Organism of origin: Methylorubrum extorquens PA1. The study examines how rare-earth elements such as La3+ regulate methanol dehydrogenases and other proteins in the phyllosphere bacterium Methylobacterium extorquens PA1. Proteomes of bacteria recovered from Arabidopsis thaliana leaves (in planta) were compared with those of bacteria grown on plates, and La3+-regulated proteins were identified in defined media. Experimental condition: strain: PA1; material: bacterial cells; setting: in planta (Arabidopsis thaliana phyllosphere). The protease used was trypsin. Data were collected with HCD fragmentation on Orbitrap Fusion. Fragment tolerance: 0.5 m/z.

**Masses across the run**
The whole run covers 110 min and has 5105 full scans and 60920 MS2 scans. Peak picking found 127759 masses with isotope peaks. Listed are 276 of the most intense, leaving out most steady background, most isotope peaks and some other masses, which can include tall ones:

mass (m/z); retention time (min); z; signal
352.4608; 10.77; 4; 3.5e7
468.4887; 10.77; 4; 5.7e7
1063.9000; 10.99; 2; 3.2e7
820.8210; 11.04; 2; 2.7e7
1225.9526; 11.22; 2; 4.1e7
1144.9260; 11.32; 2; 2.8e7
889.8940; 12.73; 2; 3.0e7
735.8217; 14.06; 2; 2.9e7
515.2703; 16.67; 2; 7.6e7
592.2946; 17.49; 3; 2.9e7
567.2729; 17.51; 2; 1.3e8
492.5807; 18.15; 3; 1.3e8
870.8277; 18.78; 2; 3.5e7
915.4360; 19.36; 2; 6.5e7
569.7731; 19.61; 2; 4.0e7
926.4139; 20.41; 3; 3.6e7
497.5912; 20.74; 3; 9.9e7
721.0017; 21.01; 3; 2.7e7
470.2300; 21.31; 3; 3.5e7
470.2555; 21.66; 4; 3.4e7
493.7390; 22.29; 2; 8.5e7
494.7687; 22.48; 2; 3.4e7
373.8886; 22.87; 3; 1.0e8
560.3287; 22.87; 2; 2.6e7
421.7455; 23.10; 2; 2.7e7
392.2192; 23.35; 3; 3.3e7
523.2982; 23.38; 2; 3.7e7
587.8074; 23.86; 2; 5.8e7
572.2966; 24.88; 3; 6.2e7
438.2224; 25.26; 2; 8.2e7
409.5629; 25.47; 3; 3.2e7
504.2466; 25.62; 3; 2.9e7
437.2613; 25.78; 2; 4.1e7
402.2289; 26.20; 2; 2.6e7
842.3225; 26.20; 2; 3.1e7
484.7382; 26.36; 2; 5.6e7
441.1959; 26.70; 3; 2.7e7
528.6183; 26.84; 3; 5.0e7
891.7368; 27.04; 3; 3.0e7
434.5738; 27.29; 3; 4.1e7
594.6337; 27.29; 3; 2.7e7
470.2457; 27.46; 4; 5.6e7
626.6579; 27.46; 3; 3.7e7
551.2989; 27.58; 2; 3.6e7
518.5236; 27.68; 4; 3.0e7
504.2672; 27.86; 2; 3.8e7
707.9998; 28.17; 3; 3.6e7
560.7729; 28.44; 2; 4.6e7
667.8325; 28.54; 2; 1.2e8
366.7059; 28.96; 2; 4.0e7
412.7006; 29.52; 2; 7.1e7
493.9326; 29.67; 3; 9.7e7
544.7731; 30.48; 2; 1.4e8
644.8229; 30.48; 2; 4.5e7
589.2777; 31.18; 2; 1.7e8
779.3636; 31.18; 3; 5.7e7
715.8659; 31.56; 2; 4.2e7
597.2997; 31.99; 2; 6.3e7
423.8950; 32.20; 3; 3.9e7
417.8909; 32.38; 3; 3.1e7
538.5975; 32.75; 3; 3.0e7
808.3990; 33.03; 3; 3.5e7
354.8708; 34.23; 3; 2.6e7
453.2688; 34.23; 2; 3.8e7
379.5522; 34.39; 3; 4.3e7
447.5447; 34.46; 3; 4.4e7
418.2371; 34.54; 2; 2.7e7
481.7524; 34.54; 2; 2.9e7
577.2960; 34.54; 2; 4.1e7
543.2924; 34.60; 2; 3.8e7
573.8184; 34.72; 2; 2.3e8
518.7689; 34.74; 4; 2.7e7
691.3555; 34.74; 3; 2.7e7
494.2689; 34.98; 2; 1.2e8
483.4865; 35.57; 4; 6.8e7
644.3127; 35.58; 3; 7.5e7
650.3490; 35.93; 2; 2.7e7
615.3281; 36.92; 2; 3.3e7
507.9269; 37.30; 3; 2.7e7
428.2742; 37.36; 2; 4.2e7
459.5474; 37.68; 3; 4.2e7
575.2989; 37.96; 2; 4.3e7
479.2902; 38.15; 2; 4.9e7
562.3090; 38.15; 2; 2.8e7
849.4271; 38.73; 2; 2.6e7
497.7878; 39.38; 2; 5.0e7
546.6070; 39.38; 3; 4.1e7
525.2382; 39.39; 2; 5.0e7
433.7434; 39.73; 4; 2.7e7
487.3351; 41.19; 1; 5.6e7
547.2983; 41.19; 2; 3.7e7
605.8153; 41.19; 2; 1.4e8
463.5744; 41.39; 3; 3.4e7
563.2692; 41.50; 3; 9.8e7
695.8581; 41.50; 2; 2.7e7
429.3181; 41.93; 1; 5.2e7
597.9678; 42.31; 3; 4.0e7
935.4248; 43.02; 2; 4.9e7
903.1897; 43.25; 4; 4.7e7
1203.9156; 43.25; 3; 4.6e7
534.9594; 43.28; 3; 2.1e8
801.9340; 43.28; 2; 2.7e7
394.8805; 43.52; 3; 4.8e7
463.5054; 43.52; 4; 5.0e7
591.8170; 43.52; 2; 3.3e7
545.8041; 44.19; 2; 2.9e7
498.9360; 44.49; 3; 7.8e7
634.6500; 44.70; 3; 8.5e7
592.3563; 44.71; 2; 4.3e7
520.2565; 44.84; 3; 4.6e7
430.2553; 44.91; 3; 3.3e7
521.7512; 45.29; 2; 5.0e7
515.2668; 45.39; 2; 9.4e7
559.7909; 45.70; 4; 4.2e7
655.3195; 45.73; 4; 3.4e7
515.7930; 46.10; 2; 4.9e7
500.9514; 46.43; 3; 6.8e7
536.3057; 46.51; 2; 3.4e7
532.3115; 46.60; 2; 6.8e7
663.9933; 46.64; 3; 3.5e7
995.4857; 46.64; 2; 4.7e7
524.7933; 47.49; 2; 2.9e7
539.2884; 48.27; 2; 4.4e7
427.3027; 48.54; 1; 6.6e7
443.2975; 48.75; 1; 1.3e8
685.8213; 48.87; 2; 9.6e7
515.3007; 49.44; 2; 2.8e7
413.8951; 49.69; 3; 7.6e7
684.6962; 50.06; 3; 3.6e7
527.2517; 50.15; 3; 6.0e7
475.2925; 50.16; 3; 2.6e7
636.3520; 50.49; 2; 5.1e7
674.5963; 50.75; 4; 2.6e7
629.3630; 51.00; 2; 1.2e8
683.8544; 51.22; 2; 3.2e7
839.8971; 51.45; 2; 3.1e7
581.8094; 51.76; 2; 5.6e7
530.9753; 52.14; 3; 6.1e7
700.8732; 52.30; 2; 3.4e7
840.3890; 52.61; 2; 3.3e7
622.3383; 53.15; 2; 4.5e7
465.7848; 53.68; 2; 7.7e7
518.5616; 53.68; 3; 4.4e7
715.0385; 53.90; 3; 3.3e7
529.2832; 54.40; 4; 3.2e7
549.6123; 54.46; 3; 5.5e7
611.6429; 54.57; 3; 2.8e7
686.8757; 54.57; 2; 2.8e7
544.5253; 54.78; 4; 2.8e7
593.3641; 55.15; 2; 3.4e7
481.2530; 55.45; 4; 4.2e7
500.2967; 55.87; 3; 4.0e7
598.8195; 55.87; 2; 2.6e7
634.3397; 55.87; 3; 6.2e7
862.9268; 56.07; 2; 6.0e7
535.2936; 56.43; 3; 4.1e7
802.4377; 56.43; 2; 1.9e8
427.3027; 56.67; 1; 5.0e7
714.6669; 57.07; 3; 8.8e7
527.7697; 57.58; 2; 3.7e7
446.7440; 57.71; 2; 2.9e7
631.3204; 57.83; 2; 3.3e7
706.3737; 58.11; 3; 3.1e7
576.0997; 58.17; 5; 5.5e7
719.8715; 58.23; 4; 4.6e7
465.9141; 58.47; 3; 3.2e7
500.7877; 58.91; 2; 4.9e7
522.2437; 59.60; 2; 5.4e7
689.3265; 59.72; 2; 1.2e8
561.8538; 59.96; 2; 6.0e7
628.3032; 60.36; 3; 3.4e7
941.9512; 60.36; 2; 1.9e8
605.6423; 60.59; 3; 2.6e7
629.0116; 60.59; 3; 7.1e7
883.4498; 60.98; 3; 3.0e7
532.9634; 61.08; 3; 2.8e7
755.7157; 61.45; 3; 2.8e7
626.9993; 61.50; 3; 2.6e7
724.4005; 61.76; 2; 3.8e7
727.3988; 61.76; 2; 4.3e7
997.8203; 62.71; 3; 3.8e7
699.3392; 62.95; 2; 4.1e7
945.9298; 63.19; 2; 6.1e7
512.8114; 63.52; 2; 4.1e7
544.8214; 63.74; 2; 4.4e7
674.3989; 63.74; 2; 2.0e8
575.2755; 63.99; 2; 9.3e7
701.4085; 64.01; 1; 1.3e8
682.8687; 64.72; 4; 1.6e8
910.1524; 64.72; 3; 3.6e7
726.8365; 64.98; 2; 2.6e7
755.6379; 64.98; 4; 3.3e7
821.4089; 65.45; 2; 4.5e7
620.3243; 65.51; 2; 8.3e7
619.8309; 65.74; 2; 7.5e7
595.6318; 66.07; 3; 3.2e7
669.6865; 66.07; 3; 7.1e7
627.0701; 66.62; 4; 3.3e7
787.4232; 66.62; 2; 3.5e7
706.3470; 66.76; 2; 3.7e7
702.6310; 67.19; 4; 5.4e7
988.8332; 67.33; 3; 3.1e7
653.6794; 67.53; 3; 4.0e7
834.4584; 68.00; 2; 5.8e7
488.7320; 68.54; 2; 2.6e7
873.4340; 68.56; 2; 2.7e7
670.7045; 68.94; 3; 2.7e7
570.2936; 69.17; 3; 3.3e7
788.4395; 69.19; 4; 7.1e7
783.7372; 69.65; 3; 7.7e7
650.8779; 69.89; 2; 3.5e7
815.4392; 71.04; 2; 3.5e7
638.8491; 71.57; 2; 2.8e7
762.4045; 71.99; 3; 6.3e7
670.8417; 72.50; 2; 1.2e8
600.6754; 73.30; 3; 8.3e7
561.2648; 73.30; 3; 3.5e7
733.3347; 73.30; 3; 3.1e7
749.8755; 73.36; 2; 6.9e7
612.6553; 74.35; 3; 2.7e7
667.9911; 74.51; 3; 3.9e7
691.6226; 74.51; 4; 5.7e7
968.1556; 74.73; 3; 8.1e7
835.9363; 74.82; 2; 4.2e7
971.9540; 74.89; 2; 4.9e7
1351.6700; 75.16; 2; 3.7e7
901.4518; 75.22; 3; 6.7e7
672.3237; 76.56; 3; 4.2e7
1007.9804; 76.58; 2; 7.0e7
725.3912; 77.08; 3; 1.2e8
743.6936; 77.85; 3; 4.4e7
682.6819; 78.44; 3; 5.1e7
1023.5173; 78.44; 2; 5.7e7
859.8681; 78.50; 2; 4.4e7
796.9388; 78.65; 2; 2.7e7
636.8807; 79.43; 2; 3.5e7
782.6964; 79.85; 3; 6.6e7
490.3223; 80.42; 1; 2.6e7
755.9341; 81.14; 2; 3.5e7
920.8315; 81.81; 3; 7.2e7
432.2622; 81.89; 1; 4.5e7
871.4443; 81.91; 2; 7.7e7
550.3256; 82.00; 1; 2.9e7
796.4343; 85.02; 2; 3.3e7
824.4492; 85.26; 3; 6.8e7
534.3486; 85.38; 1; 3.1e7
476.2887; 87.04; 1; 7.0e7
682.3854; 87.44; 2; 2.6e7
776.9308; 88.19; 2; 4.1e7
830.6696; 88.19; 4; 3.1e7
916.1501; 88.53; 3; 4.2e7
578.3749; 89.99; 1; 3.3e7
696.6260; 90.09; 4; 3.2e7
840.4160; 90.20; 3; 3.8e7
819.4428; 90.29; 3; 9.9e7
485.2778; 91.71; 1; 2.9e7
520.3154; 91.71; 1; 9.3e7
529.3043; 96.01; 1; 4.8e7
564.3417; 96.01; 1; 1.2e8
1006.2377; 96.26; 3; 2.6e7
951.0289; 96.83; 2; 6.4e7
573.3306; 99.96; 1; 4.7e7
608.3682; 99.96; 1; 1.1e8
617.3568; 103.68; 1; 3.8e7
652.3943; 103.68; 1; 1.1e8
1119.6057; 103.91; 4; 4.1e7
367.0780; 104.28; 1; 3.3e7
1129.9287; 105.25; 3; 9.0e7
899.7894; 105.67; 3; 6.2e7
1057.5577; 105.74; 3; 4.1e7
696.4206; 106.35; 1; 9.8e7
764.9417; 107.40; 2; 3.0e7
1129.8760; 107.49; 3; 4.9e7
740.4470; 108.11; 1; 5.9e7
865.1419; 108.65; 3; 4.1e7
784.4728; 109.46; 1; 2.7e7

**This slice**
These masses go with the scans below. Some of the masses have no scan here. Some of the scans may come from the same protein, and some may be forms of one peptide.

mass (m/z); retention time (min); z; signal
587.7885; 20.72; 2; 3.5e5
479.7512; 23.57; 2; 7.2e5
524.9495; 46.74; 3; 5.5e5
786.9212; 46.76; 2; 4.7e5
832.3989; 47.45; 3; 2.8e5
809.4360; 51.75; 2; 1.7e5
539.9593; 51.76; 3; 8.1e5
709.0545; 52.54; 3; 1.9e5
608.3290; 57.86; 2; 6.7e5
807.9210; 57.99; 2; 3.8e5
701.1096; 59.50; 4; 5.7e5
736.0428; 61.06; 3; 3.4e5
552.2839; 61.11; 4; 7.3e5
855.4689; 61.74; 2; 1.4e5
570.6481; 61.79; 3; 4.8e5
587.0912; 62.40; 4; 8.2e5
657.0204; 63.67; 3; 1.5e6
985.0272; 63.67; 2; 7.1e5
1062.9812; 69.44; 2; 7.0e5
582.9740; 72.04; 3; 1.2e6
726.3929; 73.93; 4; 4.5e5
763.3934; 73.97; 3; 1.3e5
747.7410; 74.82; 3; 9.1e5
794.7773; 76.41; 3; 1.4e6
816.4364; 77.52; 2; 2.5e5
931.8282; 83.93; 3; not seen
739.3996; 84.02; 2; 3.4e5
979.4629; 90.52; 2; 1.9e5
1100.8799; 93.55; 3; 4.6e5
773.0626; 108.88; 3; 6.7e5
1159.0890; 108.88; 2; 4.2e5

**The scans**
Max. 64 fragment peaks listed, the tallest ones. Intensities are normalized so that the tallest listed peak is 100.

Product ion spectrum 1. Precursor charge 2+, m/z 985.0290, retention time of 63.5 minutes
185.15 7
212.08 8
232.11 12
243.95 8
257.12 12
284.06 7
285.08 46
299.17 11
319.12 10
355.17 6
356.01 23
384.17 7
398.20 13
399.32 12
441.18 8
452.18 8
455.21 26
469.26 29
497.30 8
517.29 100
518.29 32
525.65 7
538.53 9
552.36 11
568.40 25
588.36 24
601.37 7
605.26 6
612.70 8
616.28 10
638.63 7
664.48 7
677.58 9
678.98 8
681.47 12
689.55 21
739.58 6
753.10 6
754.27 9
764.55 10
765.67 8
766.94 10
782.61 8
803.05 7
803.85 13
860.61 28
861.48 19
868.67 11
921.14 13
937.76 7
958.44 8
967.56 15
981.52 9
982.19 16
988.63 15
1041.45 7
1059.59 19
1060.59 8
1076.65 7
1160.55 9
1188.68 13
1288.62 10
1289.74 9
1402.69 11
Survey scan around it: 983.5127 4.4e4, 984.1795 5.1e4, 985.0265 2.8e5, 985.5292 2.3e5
Sequence: NAVIAVLTQAQGNTAPTSGR
Probability: 0.99
From: Methyl-accepting chemotaxis protein (KEC54_15885, A0A2N9AQD0, Methylorubrum extorquens)
Peak assignments: y(2) 232.11, a(3) 257.12, b(3) 285.08, y(3) 319.12, b(4) 398.20, a(5) 441.18, b(5)-NH3 452.18, b(5) 469.26, y(5) 517.29, y(5) M+1 518.29, b(6) 568.40, y(6) 588.36, b(7)-NH3 664.48, b(7) 681.47, y(7) 689.55, b(8)-H2O 764.55, b(8) 782.61, y(9) 860.61, y(9) M+1 861.48, b(10) 981.52, y(10) 988.63, y(11)-H2O 1041.45, y(11) 1059.59, y(11) M+1 1060.59, y(13) 1288.62, y(13) M+1 1289.74

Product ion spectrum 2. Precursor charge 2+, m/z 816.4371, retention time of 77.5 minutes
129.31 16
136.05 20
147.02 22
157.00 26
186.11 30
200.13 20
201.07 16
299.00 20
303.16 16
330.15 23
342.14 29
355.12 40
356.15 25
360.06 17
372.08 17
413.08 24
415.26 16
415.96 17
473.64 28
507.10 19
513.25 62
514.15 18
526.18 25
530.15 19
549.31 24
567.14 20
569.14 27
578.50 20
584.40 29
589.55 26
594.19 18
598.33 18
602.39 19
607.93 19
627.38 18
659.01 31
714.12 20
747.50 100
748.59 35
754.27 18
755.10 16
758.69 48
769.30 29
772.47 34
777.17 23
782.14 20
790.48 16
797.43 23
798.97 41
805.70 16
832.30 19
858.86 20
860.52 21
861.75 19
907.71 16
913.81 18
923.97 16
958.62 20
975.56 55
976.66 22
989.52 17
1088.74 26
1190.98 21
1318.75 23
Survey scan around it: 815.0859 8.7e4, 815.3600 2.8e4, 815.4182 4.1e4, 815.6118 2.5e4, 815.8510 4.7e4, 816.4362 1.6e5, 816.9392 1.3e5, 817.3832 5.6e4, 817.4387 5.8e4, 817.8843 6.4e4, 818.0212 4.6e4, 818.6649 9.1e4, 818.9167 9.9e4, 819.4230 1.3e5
Sequence: IAEETLDIYAPLAGR
Probability: 0.99
From: GTP pyrophosphokinase rsh (relA, A0A2N9APA2, Methylorubrum extorquens)
Peak assignments: imm Y 136.05, y(3) 303.16, a(4) 415.26, y(5) 513.25, y(5) M+1 514.15, y(6) 584.40, y(7) 747.50, y(7) M+1 748.59, b(7) 772.47, y(8) 860.52, y(9) 975.56, y(9) M+1 976.66, y(10) 1088.74, y(12) 1318.75

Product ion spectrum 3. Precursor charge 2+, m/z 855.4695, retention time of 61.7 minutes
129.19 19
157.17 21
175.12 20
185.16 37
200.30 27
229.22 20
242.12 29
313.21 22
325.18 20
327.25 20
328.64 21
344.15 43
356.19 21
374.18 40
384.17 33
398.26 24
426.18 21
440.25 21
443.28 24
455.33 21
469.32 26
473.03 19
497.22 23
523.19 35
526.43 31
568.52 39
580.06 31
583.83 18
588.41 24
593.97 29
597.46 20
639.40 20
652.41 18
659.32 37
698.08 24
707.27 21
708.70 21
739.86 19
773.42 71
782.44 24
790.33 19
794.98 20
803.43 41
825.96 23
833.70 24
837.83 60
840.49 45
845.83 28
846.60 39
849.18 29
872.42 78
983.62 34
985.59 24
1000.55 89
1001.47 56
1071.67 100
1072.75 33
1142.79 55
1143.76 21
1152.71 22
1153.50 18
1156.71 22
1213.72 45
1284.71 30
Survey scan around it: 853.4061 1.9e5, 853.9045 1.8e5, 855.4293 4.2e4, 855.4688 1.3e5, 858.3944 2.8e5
Sequence: AILQAAAAQVNADVQAR
Probability: 0.99
From: TRAP transporter substrate-binding protein (KEC54_14330, A0AAX3W8Q1, Methylorubrum extorquens)
Peak assignments: a(2) or y(1)-H2O 157.17, y(1) 175.12, b(2) 185.16, y(2)-NH3 229.22, y(3)-H2O 356.19, y(3) 374.18, a(4) 398.26, b(4) 426.18, y(4)-H2O 455.33, a(5) 469.32, b(5) 497.22, b(6) 568.52, y(5) 588.41, b(7) 639.40, y(6) 659.32, y(7) 773.42, precursor-H2O++ 846.60, y(8) 872.42, y(9) 1000.55, y(9) M+1 1001.47, y(10) 1071.67, y(10) M+1 1072.75, y(11) 1142.79, y(11) M+1 1143.76, y(12) 1213.72, y(13) 1284.71

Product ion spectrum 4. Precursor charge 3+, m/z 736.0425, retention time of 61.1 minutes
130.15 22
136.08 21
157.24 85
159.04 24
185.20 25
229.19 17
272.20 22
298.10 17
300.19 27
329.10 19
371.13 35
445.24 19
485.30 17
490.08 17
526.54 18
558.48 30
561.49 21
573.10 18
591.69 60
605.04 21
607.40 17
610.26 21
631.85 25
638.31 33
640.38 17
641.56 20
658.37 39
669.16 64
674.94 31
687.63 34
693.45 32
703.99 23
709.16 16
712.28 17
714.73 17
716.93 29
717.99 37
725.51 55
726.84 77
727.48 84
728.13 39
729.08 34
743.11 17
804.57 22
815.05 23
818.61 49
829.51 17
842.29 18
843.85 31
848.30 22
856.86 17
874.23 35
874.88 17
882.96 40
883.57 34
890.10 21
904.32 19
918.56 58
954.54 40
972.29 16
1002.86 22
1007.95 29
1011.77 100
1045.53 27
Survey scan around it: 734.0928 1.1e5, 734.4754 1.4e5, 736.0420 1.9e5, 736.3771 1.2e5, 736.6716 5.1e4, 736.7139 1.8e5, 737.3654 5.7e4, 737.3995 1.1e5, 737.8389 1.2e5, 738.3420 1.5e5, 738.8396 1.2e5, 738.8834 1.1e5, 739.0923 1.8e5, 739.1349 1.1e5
Sequence: ALDAAEWIGPHDDEKLGLQK
Probability: 0.99
From: TRAP transporter substrate-binding protein (KEC54_14330, A0AAX3W8Q1, Methylorubrum extorquens)
Peak assignments: y(1)-NH3 130.15, a(2) 157.24, imm W 159.04, b(2) 185.20, a(3) 272.20, b(3) 300.19, b(4) 371.13, y(4) 445.24, y(5) 558.48, y(10)++ 591.69, y(11)++ 640.38, y(12)++ 669.16, y(18)+++ 674.94, b(19)+++ or b(13)-H2O++ 687.63, y(13)++ 725.51, y(14)++ 818.61, y(15)++ 882.96, y(16)++ 918.56, y(18)++ 1011.77, y(9) 1045.53

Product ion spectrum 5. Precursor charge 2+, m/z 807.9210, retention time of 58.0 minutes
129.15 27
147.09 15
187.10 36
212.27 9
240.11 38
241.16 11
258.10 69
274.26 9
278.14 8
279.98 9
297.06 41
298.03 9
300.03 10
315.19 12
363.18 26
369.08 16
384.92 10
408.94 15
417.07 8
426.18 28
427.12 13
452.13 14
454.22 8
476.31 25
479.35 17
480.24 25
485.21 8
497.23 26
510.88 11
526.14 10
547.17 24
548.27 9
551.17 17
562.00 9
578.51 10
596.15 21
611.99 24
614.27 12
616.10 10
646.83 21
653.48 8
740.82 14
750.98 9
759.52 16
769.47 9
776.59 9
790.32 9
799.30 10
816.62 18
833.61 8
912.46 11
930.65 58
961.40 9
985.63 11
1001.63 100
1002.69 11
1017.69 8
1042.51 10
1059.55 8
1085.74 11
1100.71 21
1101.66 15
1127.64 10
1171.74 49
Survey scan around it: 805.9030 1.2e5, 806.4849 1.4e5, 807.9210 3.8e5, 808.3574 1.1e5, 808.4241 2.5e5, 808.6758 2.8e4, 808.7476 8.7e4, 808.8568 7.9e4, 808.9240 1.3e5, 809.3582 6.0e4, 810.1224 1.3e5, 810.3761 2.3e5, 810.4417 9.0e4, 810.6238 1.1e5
Sequence: EQGEAVAGNIVALSEK
Probability: 0.99
From: Methyl-accepting chemotaxis protein (KEC54_15885, A0A2N9AQD0, Methylorubrum extorquens)
Peak assignments: y(1)-H2O 129.15, y(1) 147.09, b(2)-H2O 240.11, b(2) 258.10, b(3)-H2O 297.06, b(3) 315.19, y(3) 363.18, b(4)-H2O 426.18, y(4) 476.31, b(5)-H2O 497.23, y(5) 547.17, y(5) M+1 548.27, y(11)++ 551.17, b(6) 614.27, y(7) 759.52, precursor-H2O++ 799.30, y(9) 930.65, y(10) 1001.63, y(10) M+1 1002.69, y(11) 1100.71, y(11) M+1 1101.66, y(12) 1171.74

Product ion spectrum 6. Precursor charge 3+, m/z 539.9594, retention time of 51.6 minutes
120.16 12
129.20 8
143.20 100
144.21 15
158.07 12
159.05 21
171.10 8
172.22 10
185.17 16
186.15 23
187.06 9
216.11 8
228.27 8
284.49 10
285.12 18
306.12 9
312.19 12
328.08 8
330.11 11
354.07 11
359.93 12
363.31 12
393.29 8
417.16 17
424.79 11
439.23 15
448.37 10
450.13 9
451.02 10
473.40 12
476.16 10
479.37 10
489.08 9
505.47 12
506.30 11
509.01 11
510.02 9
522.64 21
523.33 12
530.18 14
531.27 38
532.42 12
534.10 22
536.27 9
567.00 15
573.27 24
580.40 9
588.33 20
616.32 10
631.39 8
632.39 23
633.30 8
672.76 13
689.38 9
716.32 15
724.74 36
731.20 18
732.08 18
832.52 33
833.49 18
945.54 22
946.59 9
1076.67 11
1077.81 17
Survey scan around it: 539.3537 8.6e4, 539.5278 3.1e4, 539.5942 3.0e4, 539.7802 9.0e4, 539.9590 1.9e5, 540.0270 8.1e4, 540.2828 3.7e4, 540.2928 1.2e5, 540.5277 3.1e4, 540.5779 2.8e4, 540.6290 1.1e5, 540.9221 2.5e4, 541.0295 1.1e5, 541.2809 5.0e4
Sequence: GINASVMLTEEAVKR
Probability: 0.99
From: Methyl-accepting chemotaxis protein (KEC54_15885, A0A2N9AQD0, Methylorubrum extorquens)
Peak assignments: a(2) 143.20, y(1)-NH3 158.07, b(2) 171.10, y(4)-H2O++ 228.27, b(3) 285.12, y(4) or y(8)++ 473.40, b(10)++ 509.01, precursor-H2O+++ 534.10, b(11)++ 573.27, y(10)++ 588.33, y(13)++ 724.74, y(6) 731.20, y(7) 832.52, y(7) M+1 833.49, y(8) 945.54, y(8) M+1 946.59, y(9) 1076.67

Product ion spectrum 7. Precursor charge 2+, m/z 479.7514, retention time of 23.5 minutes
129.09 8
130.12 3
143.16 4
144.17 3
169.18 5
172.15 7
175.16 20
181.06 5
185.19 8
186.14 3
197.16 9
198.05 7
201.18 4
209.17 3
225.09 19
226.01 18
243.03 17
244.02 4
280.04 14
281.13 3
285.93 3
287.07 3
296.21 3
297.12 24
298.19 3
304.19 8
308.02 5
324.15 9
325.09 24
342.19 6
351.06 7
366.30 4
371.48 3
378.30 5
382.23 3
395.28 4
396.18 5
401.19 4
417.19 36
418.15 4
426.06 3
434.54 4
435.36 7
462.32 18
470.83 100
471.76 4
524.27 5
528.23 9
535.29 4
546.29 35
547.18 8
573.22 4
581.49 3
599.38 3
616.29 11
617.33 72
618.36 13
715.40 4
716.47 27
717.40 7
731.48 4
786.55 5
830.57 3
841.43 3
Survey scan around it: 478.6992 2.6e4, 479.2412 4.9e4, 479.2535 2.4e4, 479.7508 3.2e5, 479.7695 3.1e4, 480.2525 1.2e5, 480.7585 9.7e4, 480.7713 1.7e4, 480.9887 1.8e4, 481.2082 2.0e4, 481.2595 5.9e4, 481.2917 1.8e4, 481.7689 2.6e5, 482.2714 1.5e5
Sequence: QNVAELER
Probability: 0.99
From: Methyl-accepting chemotaxis protein (KEC54_15885, A0A2N9AQD0, Methylorubrum extorquens)
Peak assignments: y(1) 175.16, b(2)-H2O 225.09, b(2) 243.03, y(2) 304.19, b(3)-H2O 324.15, b(3)-NH3 325.09, b(3) 342.19, b(4)-H2O 395.28, b(4)-NH3 396.18, y(3) 417.19, y(3) M+1 418.15, precursor-H2O++ 470.83, b(5)-H2O 524.27, y(4)-H2O 528.23, y(4) 546.29, y(4) M+1 547.18, y(5)-H2O 599.38, y(5) 617.33, y(5) M+1 618.36, y(6) 716.47, y(6) M+1 717.40

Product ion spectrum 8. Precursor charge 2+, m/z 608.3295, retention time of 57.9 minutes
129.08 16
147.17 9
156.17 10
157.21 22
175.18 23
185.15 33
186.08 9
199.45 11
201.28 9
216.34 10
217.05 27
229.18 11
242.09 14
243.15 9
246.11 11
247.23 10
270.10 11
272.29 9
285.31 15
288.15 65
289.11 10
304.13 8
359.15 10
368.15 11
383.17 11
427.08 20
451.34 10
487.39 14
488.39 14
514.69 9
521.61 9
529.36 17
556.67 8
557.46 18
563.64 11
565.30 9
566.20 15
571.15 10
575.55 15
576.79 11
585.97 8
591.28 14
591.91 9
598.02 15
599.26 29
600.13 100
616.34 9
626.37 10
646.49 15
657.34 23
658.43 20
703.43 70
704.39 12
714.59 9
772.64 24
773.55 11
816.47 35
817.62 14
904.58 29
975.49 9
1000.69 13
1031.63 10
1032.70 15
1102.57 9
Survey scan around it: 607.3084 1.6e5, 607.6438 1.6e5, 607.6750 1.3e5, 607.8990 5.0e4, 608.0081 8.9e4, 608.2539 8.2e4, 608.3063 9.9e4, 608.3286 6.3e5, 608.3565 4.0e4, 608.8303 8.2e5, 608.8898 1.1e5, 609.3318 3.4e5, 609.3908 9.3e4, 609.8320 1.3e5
Sequence: LAGAMDGLQLAR
Probability: 0.99
From: Putative response regulator receiver (TK0001_3332, A0A2N9ARD6, Methylorubrum extorquens)
Peak assignments: a(2) or y(1)-H2O 157.21, y(1) 175.18, b(2) 185.15, y(2)-NH3 229.18, b(3) 242.09, y(2) 246.11, y(3) 359.15, y(4) 487.39, precursor-H2O++ 599.26, b(7) 616.34, y(6) 657.34, y(10) 1031.63, y(11) 1102.57

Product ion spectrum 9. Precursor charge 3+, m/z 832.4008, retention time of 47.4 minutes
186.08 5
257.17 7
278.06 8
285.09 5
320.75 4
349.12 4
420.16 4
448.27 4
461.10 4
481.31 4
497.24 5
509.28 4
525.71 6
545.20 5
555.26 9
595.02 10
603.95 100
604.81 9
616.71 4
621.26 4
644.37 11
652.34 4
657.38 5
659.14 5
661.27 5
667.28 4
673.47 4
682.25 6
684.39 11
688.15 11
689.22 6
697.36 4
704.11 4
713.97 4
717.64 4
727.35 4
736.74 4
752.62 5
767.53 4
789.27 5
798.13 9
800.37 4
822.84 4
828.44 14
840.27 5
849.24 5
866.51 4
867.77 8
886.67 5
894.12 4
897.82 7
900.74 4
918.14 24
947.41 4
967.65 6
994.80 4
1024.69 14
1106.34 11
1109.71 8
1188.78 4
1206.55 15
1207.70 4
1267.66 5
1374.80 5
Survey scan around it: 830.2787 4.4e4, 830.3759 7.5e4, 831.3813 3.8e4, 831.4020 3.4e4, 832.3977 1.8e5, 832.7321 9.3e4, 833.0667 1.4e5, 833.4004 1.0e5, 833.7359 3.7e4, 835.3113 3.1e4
Sequence: GGAVYNVTDDEPAPPQTVTEHAAR
Probability: 0.90
From: SDR family oxidoreductase (KEC54_13385, A0AAX3WM22, Methylorubrum extorquens)
Peak assignments: b(3) 186.08, b(4) 285.09, b(5) 448.27, b(6)-NH3 545.20, y(10)++ 555.26, y(11)++ 603.95, b(7)-NH3 644.37, b(7) 661.27, y(6) 684.39, y(13)++ 688.15, y(14)++ 752.62, y(8)-H2O 866.51, y(17)++ 918.14, y(18)++ 967.65, y(19)++ 1024.69, y(20)++ 1106.34, y(10) 1109.71, y(11) 1206.55, y(11) M+1 1207.70, y(13) 1374.80

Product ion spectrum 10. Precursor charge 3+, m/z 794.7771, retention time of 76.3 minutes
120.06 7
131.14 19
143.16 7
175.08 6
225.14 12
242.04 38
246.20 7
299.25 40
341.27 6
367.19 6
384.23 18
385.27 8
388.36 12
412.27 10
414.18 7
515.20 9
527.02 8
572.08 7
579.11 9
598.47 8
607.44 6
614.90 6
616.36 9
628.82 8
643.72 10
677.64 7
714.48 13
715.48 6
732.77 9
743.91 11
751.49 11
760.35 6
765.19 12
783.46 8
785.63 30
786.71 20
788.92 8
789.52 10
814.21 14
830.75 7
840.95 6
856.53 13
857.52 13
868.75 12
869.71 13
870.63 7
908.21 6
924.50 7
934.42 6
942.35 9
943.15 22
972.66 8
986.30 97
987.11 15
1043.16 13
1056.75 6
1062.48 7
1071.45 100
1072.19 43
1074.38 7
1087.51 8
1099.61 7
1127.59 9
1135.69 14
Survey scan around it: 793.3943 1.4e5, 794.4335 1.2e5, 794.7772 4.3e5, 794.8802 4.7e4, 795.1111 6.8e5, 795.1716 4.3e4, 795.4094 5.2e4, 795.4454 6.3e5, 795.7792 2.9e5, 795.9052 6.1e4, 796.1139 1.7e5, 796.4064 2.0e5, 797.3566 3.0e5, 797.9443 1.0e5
Sequence: IQGISFGLRDPAAAEAAVQVAAVK
Probability: 0.99
From: SIMPL domain-containing protein (TK0001_0020, A0A2N9AHF1, Methylorubrum extorquens)
Peak assignments: imm F 120.06, b(2)-NH3 225.14, b(2) 242.04, y(2) 246.20, b(3) or y(3)-H2O 299.25, y(4) 388.36, b(4) 412.27, y(6)-NH3 598.47, b(12)++ or y(19)+++ 628.82, y(7) 714.48, y(7) M+1 715.48, y(8) 785.63, precursor-H2O+++ 788.92, y(9) 856.53, y(19)++ 942.35, b(9) 972.66, y(20)++ 986.30, y(11) 1056.75, y(22)++ 1071.45, b(10) 1087.51, y(12) 1127.59

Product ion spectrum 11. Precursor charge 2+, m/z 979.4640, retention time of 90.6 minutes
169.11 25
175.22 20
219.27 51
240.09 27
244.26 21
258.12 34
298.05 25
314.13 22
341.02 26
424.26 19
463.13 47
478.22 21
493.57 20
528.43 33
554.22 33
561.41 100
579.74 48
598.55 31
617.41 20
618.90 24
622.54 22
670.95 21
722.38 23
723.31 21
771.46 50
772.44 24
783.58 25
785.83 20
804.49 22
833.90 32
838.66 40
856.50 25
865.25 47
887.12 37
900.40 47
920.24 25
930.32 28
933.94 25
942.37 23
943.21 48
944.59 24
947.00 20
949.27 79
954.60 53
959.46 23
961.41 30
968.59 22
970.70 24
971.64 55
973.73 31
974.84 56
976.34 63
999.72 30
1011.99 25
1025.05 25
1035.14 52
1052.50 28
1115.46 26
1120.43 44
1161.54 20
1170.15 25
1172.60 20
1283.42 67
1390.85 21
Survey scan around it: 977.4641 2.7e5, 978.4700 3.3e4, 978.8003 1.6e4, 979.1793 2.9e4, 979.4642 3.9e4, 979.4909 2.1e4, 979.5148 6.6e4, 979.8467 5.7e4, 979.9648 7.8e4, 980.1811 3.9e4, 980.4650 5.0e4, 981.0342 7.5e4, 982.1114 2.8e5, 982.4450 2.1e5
Sequence: FVESVFEGIDAFPDETR
Probability: 0.30
From: FAD-dependent pyridine nucleotide-disulphide oxidoreductase (Mchl_4448, B7KNA7, Methylorubrum extorquens), if the peptide is right
Peak assignments: y(1) 175.22, a(2) 219.27, b(4) 463.13, y(5) 617.41, y(15)++ 856.50, precursor-H2O++ 970.70, y(10) 1120.43

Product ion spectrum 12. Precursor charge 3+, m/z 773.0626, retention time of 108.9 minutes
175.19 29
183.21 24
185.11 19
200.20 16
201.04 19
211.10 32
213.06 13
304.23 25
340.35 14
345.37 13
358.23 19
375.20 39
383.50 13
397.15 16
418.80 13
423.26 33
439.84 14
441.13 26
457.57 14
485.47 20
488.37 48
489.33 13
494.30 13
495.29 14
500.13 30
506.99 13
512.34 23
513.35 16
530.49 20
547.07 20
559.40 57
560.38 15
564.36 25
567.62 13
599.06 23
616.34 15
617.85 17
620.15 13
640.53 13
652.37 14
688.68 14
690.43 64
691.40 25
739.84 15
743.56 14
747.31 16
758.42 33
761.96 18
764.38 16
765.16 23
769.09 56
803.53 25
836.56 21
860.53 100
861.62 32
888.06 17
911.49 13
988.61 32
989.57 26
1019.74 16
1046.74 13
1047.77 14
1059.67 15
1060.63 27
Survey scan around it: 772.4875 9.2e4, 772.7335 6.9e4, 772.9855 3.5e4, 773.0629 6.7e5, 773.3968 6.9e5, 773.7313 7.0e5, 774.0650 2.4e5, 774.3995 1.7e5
Sequence: EVETASANLTELAQGLMALAER
Probability: 0.99
From: Methyl-accepting chemotaxis protein (KEC54_15885, A0A2N9AQD0, Methylorubrum extorquens)
Peak assignments: y(1) 175.19, b(2)-H2O 211.10, y(2) 304.23, b(3) 358.23, y(3) 375.20, y(4) 488.37, y(4) M+1 489.33, b(5)-H2O 512.34, y(10)++ or b(5) 530.49, y(5) 559.40, y(5) M+1 560.38, b(11)-H2O++ 564.36, y(6) 690.43, y(6) M+1 691.40, y(7) 803.53, y(8) 860.53, y(8) M+1 861.62, y(9) 988.61, y(9) M+1 989.57, y(10) 1059.67

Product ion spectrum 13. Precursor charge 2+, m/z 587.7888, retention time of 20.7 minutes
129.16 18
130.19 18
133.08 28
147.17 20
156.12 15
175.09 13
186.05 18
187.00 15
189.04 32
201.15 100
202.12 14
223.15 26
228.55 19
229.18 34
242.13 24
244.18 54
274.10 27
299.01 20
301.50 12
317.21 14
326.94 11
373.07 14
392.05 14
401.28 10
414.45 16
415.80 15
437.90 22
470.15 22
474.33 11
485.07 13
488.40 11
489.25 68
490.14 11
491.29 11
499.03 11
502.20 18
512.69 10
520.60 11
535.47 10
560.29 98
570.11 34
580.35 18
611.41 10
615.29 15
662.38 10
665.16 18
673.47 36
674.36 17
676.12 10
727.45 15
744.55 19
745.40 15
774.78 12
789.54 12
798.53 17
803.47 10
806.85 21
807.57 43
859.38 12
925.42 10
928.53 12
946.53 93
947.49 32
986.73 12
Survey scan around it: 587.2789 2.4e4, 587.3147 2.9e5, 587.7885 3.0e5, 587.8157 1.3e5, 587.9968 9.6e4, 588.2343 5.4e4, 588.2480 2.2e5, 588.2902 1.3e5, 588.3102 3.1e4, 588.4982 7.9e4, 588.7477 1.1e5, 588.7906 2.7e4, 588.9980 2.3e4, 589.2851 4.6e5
Sequence: VESGEIAGEGAR
Probability: 0.99
From: FAD-dependent pyridine nucleotide-disulphide oxidoreductase (Mchl_4448, B7KNA7, Methylorubrum extorquens)
Peak assignments: y(1) 175.09, a(2) 201.15, b(2) 229.18, b(4) 373.07, y(5) 489.25, y(5) M+1 490.14, b(5) 502.20, y(6) 560.29, b(6) 615.29, y(7) 673.47, y(7) M+1 674.36, y(9) 859.38, y(10)-H2O 928.53, y(10) 946.53, y(10) M+1 947.49

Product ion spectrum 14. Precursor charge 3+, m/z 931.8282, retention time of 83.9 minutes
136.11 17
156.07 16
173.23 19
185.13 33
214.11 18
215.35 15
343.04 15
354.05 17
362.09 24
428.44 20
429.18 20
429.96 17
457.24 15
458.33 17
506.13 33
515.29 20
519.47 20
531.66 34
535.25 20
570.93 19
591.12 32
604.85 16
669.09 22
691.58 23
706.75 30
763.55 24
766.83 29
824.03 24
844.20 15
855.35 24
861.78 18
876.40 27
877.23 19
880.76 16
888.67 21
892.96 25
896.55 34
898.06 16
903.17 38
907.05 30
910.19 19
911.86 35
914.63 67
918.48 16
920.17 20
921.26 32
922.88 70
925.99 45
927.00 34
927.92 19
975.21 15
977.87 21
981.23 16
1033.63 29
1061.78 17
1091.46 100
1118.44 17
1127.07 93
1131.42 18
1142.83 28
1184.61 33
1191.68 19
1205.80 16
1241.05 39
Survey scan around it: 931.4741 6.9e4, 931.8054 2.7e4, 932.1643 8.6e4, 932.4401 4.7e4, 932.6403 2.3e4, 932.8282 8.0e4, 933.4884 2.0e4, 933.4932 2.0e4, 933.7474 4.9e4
Sequence: IAEDLADTDVLLISAPPGRDGDTVLAR
Probability: 0.90
From: SDR family oxidoreductase (KEC54_13385, A0AAX3WM22, Methylorubrum extorquens)
Peak assignments: b(2) 185.13, b(4) 429.18, y(4) 458.33, y(14)++ 706.75, y(17)++ 876.40, b(18)++ 896.55, y(20)++ 1033.63, y(21)++ 1091.46, y(22)++ 1127.07, y(24)++ 1241.05

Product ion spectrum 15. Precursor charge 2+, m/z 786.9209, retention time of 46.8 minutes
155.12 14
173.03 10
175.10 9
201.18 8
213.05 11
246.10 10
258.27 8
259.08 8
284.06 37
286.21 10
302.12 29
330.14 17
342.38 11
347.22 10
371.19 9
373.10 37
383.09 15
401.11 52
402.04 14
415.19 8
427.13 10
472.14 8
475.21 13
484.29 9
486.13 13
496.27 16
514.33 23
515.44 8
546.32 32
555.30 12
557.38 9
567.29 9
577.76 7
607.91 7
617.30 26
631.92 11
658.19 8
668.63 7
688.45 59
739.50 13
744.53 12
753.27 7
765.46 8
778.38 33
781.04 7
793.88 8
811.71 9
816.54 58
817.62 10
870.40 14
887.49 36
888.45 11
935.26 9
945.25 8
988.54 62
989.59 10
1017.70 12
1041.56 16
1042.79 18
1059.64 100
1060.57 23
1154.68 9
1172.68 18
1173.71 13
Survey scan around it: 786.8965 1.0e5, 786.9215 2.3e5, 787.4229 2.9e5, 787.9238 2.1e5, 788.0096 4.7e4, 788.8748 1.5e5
Sequence: ATEVIATAQAAAQTAR
Probability: 0.99
From: Methyl-accepting chemotaxis protein (KEC54_15885, A0A2N9AQD0, Methylorubrum extorquens)
Peak assignments: b(2)-H2O 155.12, b(2) 173.03, y(1) 175.10, y(2) 246.10, b(3)-H2O 284.06, b(3) 302.12, y(3) 347.22, b(4) 401.11, b(4) M+1 402.04, y(4) 475.21, b(5)-H2O 496.27, b(5) 514.33, b(5) M+1 515.44, y(5) 546.32, a(6) 557.38, b(6)-H2O 567.29, y(12)-H2O++ 577.76, y(6) 617.30, y(7) 688.45, b(8)-H2O 739.50, y(8) 816.54, y(8) M+1 817.62, y(9) 887.49, y(9) M+1 888.45, y(10) 988.54, y(10) M+1 989.59, y(11)-H2O 1041.56, y(11) 1059.64, y(11) M+1 1060.57, y(12)-H2O 1154.68, y(12) 1172.68, y(12) M+1 1173.71

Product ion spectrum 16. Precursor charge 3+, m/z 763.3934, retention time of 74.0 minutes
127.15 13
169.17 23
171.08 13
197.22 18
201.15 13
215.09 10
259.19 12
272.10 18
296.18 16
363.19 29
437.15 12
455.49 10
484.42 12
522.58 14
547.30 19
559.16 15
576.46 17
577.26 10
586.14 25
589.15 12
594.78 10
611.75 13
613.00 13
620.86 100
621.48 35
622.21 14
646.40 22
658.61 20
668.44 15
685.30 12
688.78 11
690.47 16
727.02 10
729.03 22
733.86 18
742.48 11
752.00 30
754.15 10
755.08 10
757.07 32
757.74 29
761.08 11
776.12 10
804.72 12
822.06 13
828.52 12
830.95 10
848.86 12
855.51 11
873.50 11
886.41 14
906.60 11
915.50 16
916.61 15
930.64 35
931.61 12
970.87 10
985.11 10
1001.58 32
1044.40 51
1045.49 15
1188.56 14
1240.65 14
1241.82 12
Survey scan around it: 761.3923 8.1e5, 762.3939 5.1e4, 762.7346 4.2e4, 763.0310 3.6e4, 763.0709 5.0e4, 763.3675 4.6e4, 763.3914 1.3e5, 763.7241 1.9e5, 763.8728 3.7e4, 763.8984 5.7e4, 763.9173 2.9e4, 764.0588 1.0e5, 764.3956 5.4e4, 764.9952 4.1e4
Compared with scan 5, the neutral mass is about 673.33 Da heavier. Recurring here: scan 5's y(3), y(5), y(9) and y(10).
Sequence: AMDSIREQGEAVAGNIVALSEK
Probability: 0.99
From: Methyl-accepting chemotaxis protein (KEC54_15885, A0A2N9AQD0, Methylorubrum extorquens)
Peak assignments: y(2)-NH3 259.19, y(3) 363.19, y(5) 547.30, b(11)++ 594.78, y(6) 646.40, y(7)-NH3 742.48, precursor-H2O+++ 757.74, b(16)++ 822.06, y(8)-H2O 855.51, y(8) 873.50, y(9) 930.64, y(9) M+1 931.61, y(10) 1001.58, b(11) 1188.56

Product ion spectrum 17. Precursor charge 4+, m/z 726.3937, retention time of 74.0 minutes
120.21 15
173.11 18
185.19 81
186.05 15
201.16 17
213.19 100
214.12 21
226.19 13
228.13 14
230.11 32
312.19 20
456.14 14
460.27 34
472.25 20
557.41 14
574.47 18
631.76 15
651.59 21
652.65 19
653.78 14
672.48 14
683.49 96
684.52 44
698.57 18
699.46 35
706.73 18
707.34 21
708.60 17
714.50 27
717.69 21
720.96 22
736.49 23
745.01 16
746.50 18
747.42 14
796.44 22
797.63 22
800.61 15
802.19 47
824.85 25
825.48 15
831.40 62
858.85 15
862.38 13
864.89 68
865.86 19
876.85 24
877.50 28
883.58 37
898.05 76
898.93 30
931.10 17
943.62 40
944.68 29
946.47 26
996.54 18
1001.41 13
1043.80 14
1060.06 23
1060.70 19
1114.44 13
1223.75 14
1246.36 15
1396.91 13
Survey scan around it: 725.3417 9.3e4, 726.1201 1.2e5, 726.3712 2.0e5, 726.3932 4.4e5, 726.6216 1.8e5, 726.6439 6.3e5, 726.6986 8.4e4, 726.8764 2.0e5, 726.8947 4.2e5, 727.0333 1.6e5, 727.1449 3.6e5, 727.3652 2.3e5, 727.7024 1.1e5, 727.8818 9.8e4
Sequence: LVVTSGVEPEHGTSLPEGAVFIPKPWR
Probability: 0.99
From: Putative response regulator receiver (TK0001_3332, A0A2N9ARD6, Methylorubrum extorquens)
Peak assignments: imm F 120.21, a(2) 185.19, b(2) 213.19, y(3)++ 230.11, b(3) 312.19, b(6) 557.41, y(17)+++ 631.76, y(5) 683.49, y(5) M+1 684.52, b(15)-H2O++ 745.01, y(13)-H2O++ 746.50, y(6) 796.44, y(22)+++ or b(16)++ 802.19, y(24)+++ 864.89, b(19)++ 931.10, y(7) 943.62, y(7) M+1 944.68, y(17)++ 946.47, y(12) 1396.91

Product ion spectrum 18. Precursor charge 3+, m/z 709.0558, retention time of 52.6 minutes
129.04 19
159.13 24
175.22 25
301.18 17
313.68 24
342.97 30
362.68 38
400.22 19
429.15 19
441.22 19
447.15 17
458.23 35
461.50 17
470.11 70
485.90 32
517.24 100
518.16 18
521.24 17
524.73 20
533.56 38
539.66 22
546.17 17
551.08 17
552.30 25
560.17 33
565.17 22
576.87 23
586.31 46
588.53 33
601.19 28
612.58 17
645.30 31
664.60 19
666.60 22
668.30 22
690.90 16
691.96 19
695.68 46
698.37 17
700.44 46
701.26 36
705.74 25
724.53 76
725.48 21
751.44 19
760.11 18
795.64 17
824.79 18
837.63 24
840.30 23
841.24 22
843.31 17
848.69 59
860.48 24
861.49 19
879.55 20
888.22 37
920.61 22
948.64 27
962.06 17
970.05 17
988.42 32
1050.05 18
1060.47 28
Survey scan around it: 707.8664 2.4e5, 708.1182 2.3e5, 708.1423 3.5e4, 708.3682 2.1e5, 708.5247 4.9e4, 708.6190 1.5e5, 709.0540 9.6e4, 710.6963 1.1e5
Relative to scan 1, this peptide measures about 156.10 Da heavier. The peaks in common include that scan's y(5), y(6), y(9) and y(10). Shifted by that mass: that scan's b(3) to 441.22 (b(4) here), b(6) to 724.53 (b(7) here), b(7) to 837.63 (b(8) here).
Sequence: RNAVIAVLTQAQGNTAPTSGR
Probability: 0.99
From: Methyl-accepting chemotaxis protein (KEC54_15885, A0A2N9AQD0, Methylorubrum extorquens)
Peak assignments: y(1) 175.22, y(3)-H2O 301.18, b(7)++ 362.68, b(4) 441.22, b(9)++ 470.11, y(5) 517.24, y(5) M+1 518.16, y(6) 588.53, y(13)++ 645.30, b(7) 724.53, b(7) M+1 725.48, b(8) 837.63, y(17)++ 843.31, y(9) 860.48, b(9)-H2O 920.61, y(10) 988.42

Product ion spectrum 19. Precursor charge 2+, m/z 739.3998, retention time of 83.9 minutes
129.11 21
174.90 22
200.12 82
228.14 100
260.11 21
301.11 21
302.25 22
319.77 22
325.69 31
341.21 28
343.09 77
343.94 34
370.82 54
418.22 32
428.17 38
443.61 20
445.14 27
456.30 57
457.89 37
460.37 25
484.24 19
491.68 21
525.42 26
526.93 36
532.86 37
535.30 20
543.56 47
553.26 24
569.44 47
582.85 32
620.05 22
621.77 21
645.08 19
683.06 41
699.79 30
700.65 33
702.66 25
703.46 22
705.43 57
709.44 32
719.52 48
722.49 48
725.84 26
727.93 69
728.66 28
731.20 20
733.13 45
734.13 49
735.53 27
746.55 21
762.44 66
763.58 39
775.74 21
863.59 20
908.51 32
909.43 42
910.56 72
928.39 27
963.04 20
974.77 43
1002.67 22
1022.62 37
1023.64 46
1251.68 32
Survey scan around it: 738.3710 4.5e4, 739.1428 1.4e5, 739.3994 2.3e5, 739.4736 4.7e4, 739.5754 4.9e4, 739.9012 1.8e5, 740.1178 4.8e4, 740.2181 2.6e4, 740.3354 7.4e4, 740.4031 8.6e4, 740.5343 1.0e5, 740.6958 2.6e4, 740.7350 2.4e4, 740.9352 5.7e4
Sequence: NLDILFGASESLAK
Probability: 0.99
From: TRAP transporter substrate-binding protein (KEC54_14330, A0AAX3W8Q1, Methylorubrum extorquens)
Peak assignments: y(1)-H2O 129.11, a(2) or y(2)-H2O 200.12, b(2) 228.14, b(3) 343.09, y(4) 418.22, b(4) 456.30, b(5) 569.44, y(7) 705.43, y(8) 762.44, y(8) M+1 763.58, y(9) 909.43, y(10) 1022.62

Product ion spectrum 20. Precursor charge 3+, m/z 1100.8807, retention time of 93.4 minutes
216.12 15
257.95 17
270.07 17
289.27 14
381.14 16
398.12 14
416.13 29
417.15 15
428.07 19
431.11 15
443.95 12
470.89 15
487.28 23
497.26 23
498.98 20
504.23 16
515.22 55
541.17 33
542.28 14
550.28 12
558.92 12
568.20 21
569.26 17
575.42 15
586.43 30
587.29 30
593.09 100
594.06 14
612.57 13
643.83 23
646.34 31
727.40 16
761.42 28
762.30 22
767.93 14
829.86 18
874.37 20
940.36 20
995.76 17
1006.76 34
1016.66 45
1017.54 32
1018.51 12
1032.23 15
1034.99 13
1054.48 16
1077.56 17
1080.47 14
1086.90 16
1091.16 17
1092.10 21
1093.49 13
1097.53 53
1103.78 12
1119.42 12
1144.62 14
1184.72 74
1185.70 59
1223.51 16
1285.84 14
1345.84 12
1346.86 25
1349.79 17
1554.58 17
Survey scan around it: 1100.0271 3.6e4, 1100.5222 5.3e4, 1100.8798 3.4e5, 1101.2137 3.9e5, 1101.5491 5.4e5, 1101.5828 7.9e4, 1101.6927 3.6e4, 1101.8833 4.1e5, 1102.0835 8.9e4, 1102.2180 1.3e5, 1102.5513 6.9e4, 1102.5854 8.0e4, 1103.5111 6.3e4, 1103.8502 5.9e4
Sequence: ASQEVAPDFASVEIGVETGGATPAAALDAASQAAK
Probability: 0.90
From: SIMPL domain-containing protein (TK0001_0020, A0A2N9AHF1, Methylorubrum extorquens)
Peak assignments: b(3)-NH3 270.07, y(3) 289.27, b(4)-H2O 398.12, b(4) 416.13, y(5)-NH3 or a(5) 487.28, b(5)-H2O 497.26, y(5) 504.23, b(5) 515.22, y(6) 575.42, b(6) 586.43, y(13)++ 593.09, y(7) 646.34, y(8) 761.42, y(9) 874.37, y(11) 1016.66, y(11) M+1 1017.54, y(13) 1184.72, y(13) M+1 1185.70, y(14) 1285.84

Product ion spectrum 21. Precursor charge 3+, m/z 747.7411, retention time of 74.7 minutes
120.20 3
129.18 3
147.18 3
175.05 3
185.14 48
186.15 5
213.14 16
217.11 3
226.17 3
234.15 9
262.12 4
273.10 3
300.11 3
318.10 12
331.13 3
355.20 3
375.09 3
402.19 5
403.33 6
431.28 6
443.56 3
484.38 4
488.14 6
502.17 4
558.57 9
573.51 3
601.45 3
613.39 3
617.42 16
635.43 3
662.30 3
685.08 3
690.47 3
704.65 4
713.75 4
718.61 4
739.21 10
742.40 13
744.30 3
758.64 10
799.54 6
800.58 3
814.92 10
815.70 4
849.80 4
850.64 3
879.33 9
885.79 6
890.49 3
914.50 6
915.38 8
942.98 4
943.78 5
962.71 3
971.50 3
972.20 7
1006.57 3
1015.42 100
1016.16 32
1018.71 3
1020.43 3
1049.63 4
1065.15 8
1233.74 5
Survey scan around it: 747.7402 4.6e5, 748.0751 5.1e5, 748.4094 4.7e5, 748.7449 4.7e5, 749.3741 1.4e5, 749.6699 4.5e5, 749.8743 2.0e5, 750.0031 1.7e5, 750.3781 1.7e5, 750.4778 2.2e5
Sequence: LVSGGAQLRPFPQEVMEAALK
Probability: 0.99
From: TRAP transporter substrate-binding protein (KEC54_14330, A0AAX3W8Q1, Methylorubrum extorquens)
Peak assignments: imm F 120.20, y(1)-H2O 129.18, y(1) 147.18, a(2) 185.14, b(2) 213.14, b(3) 300.11, y(3) 331.13, y(4) 402.19, y(10)++ 558.57, b(7) 613.39, y(6) 662.30, y(13)++ 758.64, y(14)++ 814.92, y(15)++ 879.33, y(8) 890.49, y(16)++ 914.50, y(17)++ 942.98, y(18)++ 971.50, y(19)++ 1015.42, y(9) 1018.71

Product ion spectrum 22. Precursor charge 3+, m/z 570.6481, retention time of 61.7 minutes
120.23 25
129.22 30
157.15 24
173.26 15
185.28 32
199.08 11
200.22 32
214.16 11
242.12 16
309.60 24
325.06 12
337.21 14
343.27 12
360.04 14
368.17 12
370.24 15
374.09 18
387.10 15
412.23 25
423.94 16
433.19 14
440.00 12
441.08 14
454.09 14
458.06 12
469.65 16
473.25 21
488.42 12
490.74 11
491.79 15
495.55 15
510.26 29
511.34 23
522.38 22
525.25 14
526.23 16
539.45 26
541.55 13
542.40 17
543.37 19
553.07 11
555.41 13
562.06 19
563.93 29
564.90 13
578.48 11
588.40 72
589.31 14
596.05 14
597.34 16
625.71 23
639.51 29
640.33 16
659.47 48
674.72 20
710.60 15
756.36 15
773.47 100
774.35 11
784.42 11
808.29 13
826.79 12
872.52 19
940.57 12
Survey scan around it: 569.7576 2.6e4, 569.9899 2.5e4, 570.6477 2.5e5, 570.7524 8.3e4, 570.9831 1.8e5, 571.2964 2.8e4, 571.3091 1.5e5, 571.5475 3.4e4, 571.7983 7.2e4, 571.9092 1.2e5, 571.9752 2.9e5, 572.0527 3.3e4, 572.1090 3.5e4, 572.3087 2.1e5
The same neutral mass as scan 3, in a different charge state and at about the same time. Shared peaks include scan 3's b(2), b(7), y(5), y(6), y(7) and y(8).
Sequence: AILQAAAAQVNADVQAR
Probability: 0.99
From: TRAP transporter substrate-binding protein (KEC54_14330, A0AAX3W8Q1, Methylorubrum extorquens)
Peak assignments: y(1)-H2O or a(2) 157.15, b(2) 185.28, y(4) 473.25, b(12)-H2O++ 553.07, b(12)++ 562.06, y(5) 588.40, y(5) M+1 589.31, b(7) 639.51, b(7) M+1 640.33, y(6) 659.47, y(7) 773.47, y(7) M+1 774.35, y(8) 872.52

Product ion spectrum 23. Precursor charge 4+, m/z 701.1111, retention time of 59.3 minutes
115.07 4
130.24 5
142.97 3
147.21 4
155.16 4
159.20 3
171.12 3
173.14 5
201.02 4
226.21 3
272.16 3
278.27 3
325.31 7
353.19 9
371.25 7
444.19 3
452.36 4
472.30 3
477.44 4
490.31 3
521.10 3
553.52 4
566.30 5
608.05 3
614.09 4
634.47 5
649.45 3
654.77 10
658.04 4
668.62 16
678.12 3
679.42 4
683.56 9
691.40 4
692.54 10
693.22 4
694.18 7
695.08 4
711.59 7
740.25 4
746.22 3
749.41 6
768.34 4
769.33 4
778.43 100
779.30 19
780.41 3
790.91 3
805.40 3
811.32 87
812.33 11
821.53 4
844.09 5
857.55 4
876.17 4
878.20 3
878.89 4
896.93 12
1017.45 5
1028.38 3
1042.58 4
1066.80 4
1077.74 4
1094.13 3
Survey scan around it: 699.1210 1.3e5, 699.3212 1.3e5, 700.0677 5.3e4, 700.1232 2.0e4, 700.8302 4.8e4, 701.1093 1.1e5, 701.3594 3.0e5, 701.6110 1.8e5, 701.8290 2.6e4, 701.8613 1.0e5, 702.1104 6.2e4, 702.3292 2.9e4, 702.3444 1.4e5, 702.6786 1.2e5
Sequence: LGTVVSIESPPRAESPRPMPYGMAMK
Probability: 0.85
From: SIMPL domain-containing protein (TK0001_0020, A0A2N9AHF1, Methylorubrum extorquens)
Peak assignments: y(1) 147.21, b(2) 171.12, b(3) 272.16, y(2) 278.27, b(4)-H2O 353.19, b(4) 371.25, b(5)-H2O 452.36, b(13)++ 654.77, y(18)+++ 668.62, y(12)++ 683.56, y(21)+++ 778.43, b(16)++ or y(22)+++ 811.32, y(25)+++ 896.93

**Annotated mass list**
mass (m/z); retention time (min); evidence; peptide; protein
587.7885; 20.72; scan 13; VESGEIAGEGAR; FAD-dependent pyridine nucleotide-disulphide oxidoreductase (B7KNA7)
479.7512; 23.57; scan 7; QNVAELER; Methyl-accepting chemotaxis protein (A0A2N9AQD0)
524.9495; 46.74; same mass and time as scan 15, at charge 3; ATEVIATAQAAAQTAR; Methyl-accepting chemotaxis protein (A0A2N9AQD0)
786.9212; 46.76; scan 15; ATEVIATAQAAAQTAR; Methyl-accepting chemotaxis protein (A0A2N9AQD0)
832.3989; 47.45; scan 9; GGAVYNVTDDEPAPPQTVTEHAAR; SDR family oxidoreductase (A0AAX3WM22)
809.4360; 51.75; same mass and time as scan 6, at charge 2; GINASVMLTEEAVKR; Methyl-accepting chemotaxis protein (A0A2N9AQD0)
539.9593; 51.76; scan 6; GINASVMLTEEAVKR; Methyl-accepting chemotaxis protein (A0A2N9AQD0)
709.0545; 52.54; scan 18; RNAVIAVLTQAQGNTAPTSGR; Methyl-accepting chemotaxis protein (A0A2N9AQD0)
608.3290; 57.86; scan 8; LAGAMDGLQLAR; Putative response regulator receiver (A0A2N9ARD6)
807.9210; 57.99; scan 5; EQGEAVAGNIVALSEK; Methyl-accepting chemotaxis protein (A0A2N9AQD0)
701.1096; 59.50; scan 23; LGTVVSIESPPRAESPRPMPYGMAMK; SIMPL domain-containing protein (A0A2N9AHF1)
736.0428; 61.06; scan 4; ALDAAEWIGPHDDEKLGLQK; TRAP transporter substrate-binding protein (A0AAX3W8Q1)
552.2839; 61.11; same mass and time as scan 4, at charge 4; ALDAAEWIGPHDDEKLGLQK; TRAP transporter substrate-binding protein (A0AAX3W8Q1)
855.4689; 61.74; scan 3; AILQAAAAQVNADVQAR; TRAP transporter substrate-binding protein (A0AAX3W8Q1)
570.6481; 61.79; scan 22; AILQAAAAQVNADVQAR; TRAP transporter substrate-binding protein (A0AAX3W8Q1)
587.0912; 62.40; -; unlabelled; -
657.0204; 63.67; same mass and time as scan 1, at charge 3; NAVIAVLTQAQGNTAPTSGR; Methyl-accepting chemotaxis protein (A0A2N9AQD0)
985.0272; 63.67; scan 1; NAVIAVLTQAQGNTAPTSGR; Methyl-accepting chemotaxis protein (A0A2N9AQD0)
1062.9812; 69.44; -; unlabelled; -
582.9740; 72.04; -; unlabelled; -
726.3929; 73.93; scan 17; LVVTSGVEPEHGTSLPEGAVFIPKPWR; Putative response regulator receiver (A0A2N9ARD6)
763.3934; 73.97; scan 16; AMDSIREQGEAVAGNIVALSEK; Methyl-accepting chemotaxis protein (A0A2N9AQD0)
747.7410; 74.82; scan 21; LVSGGAQLRPFPQEVMEAALK; TRAP transporter substrate-binding protein (A0AAX3W8Q1)
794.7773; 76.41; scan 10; IQGISFGLRDPAAAEAAVQVAAVK; SIMPL domain-containing protein (A0A2N9AHF1)
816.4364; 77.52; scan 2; IAEETLDIYAPLAGR; relA
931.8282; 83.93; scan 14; IAEDLADTDVLLISAPPGRDGDTVLAR; SDR family oxidoreductase (A0AAX3WM22)
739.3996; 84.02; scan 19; NLDILFGASESLAK; TRAP transporter substrate-binding protein (A0AAX3W8Q1)
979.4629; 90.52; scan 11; FVESVFEGIDAFPDETR (only a guess); FAD-dependent pyridine nucleotide-disulphide oxidoreductase (B7KNA7), if the peptide is right
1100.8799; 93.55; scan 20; ASQEVAPDFASVEIGVETGGATPAAALDAASQAAK; SIMPL domain-containing protein (A0A2N9AHF1)
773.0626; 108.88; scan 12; EVETASANLTELAQGLMALAER; Methyl-accepting chemotaxis protein (A0A2N9AQD0)
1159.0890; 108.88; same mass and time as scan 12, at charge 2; EVETASANLTELAQGLMALAER; Methyl-accepting chemotaxis protein (A0A2N9AQD0)

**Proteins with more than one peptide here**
- Scans 1, 5, 6, 7, 12, 15, 16 and 18: 8 peptides of Methyl-accepting chemotaxis protein (KEC54_15885, A0A2N9AQD0, Methylorubrum extorquens). These scans cover residues 88-108, 118-125, 360-375, 387-408, 478-492 and 558-579 of its 582 residues.
- Scans 3, 4, 19, 21 and 22: 4 peptides of TRAP transporter substrate-binding protein (KEC54_14330, A0AAX3W8Q1, Methylorubrum extorquens). These scans cover residues 53-66, 219-238, 273-289 and 301-321 of its 373 residues.
- Scans 8 and 17: 2 peptides of Putative response regulator receiver (TK0001_3332, A0A2N9ARD6, Methylorubrum extorquens). These scans cover residues 126-137 and 148-174 of its 194 residues.
- Scans 9 and 14: 2 peptides of SDR family oxidoreductase (KEC54_13385, A0AAX3WM22, Methylorubrum extorquens). These scans cover residues 59-85 and 204-227 of its 289 residues.
- Scans 10, 20 and 23: 3 peptides of SIMPL domain-containing protein (TK0001_0020, A0A2N9AHF1, Methylorubrum extorquens). These scans cover residues 35-69, 144-167 and 184-209 of its 240 residues.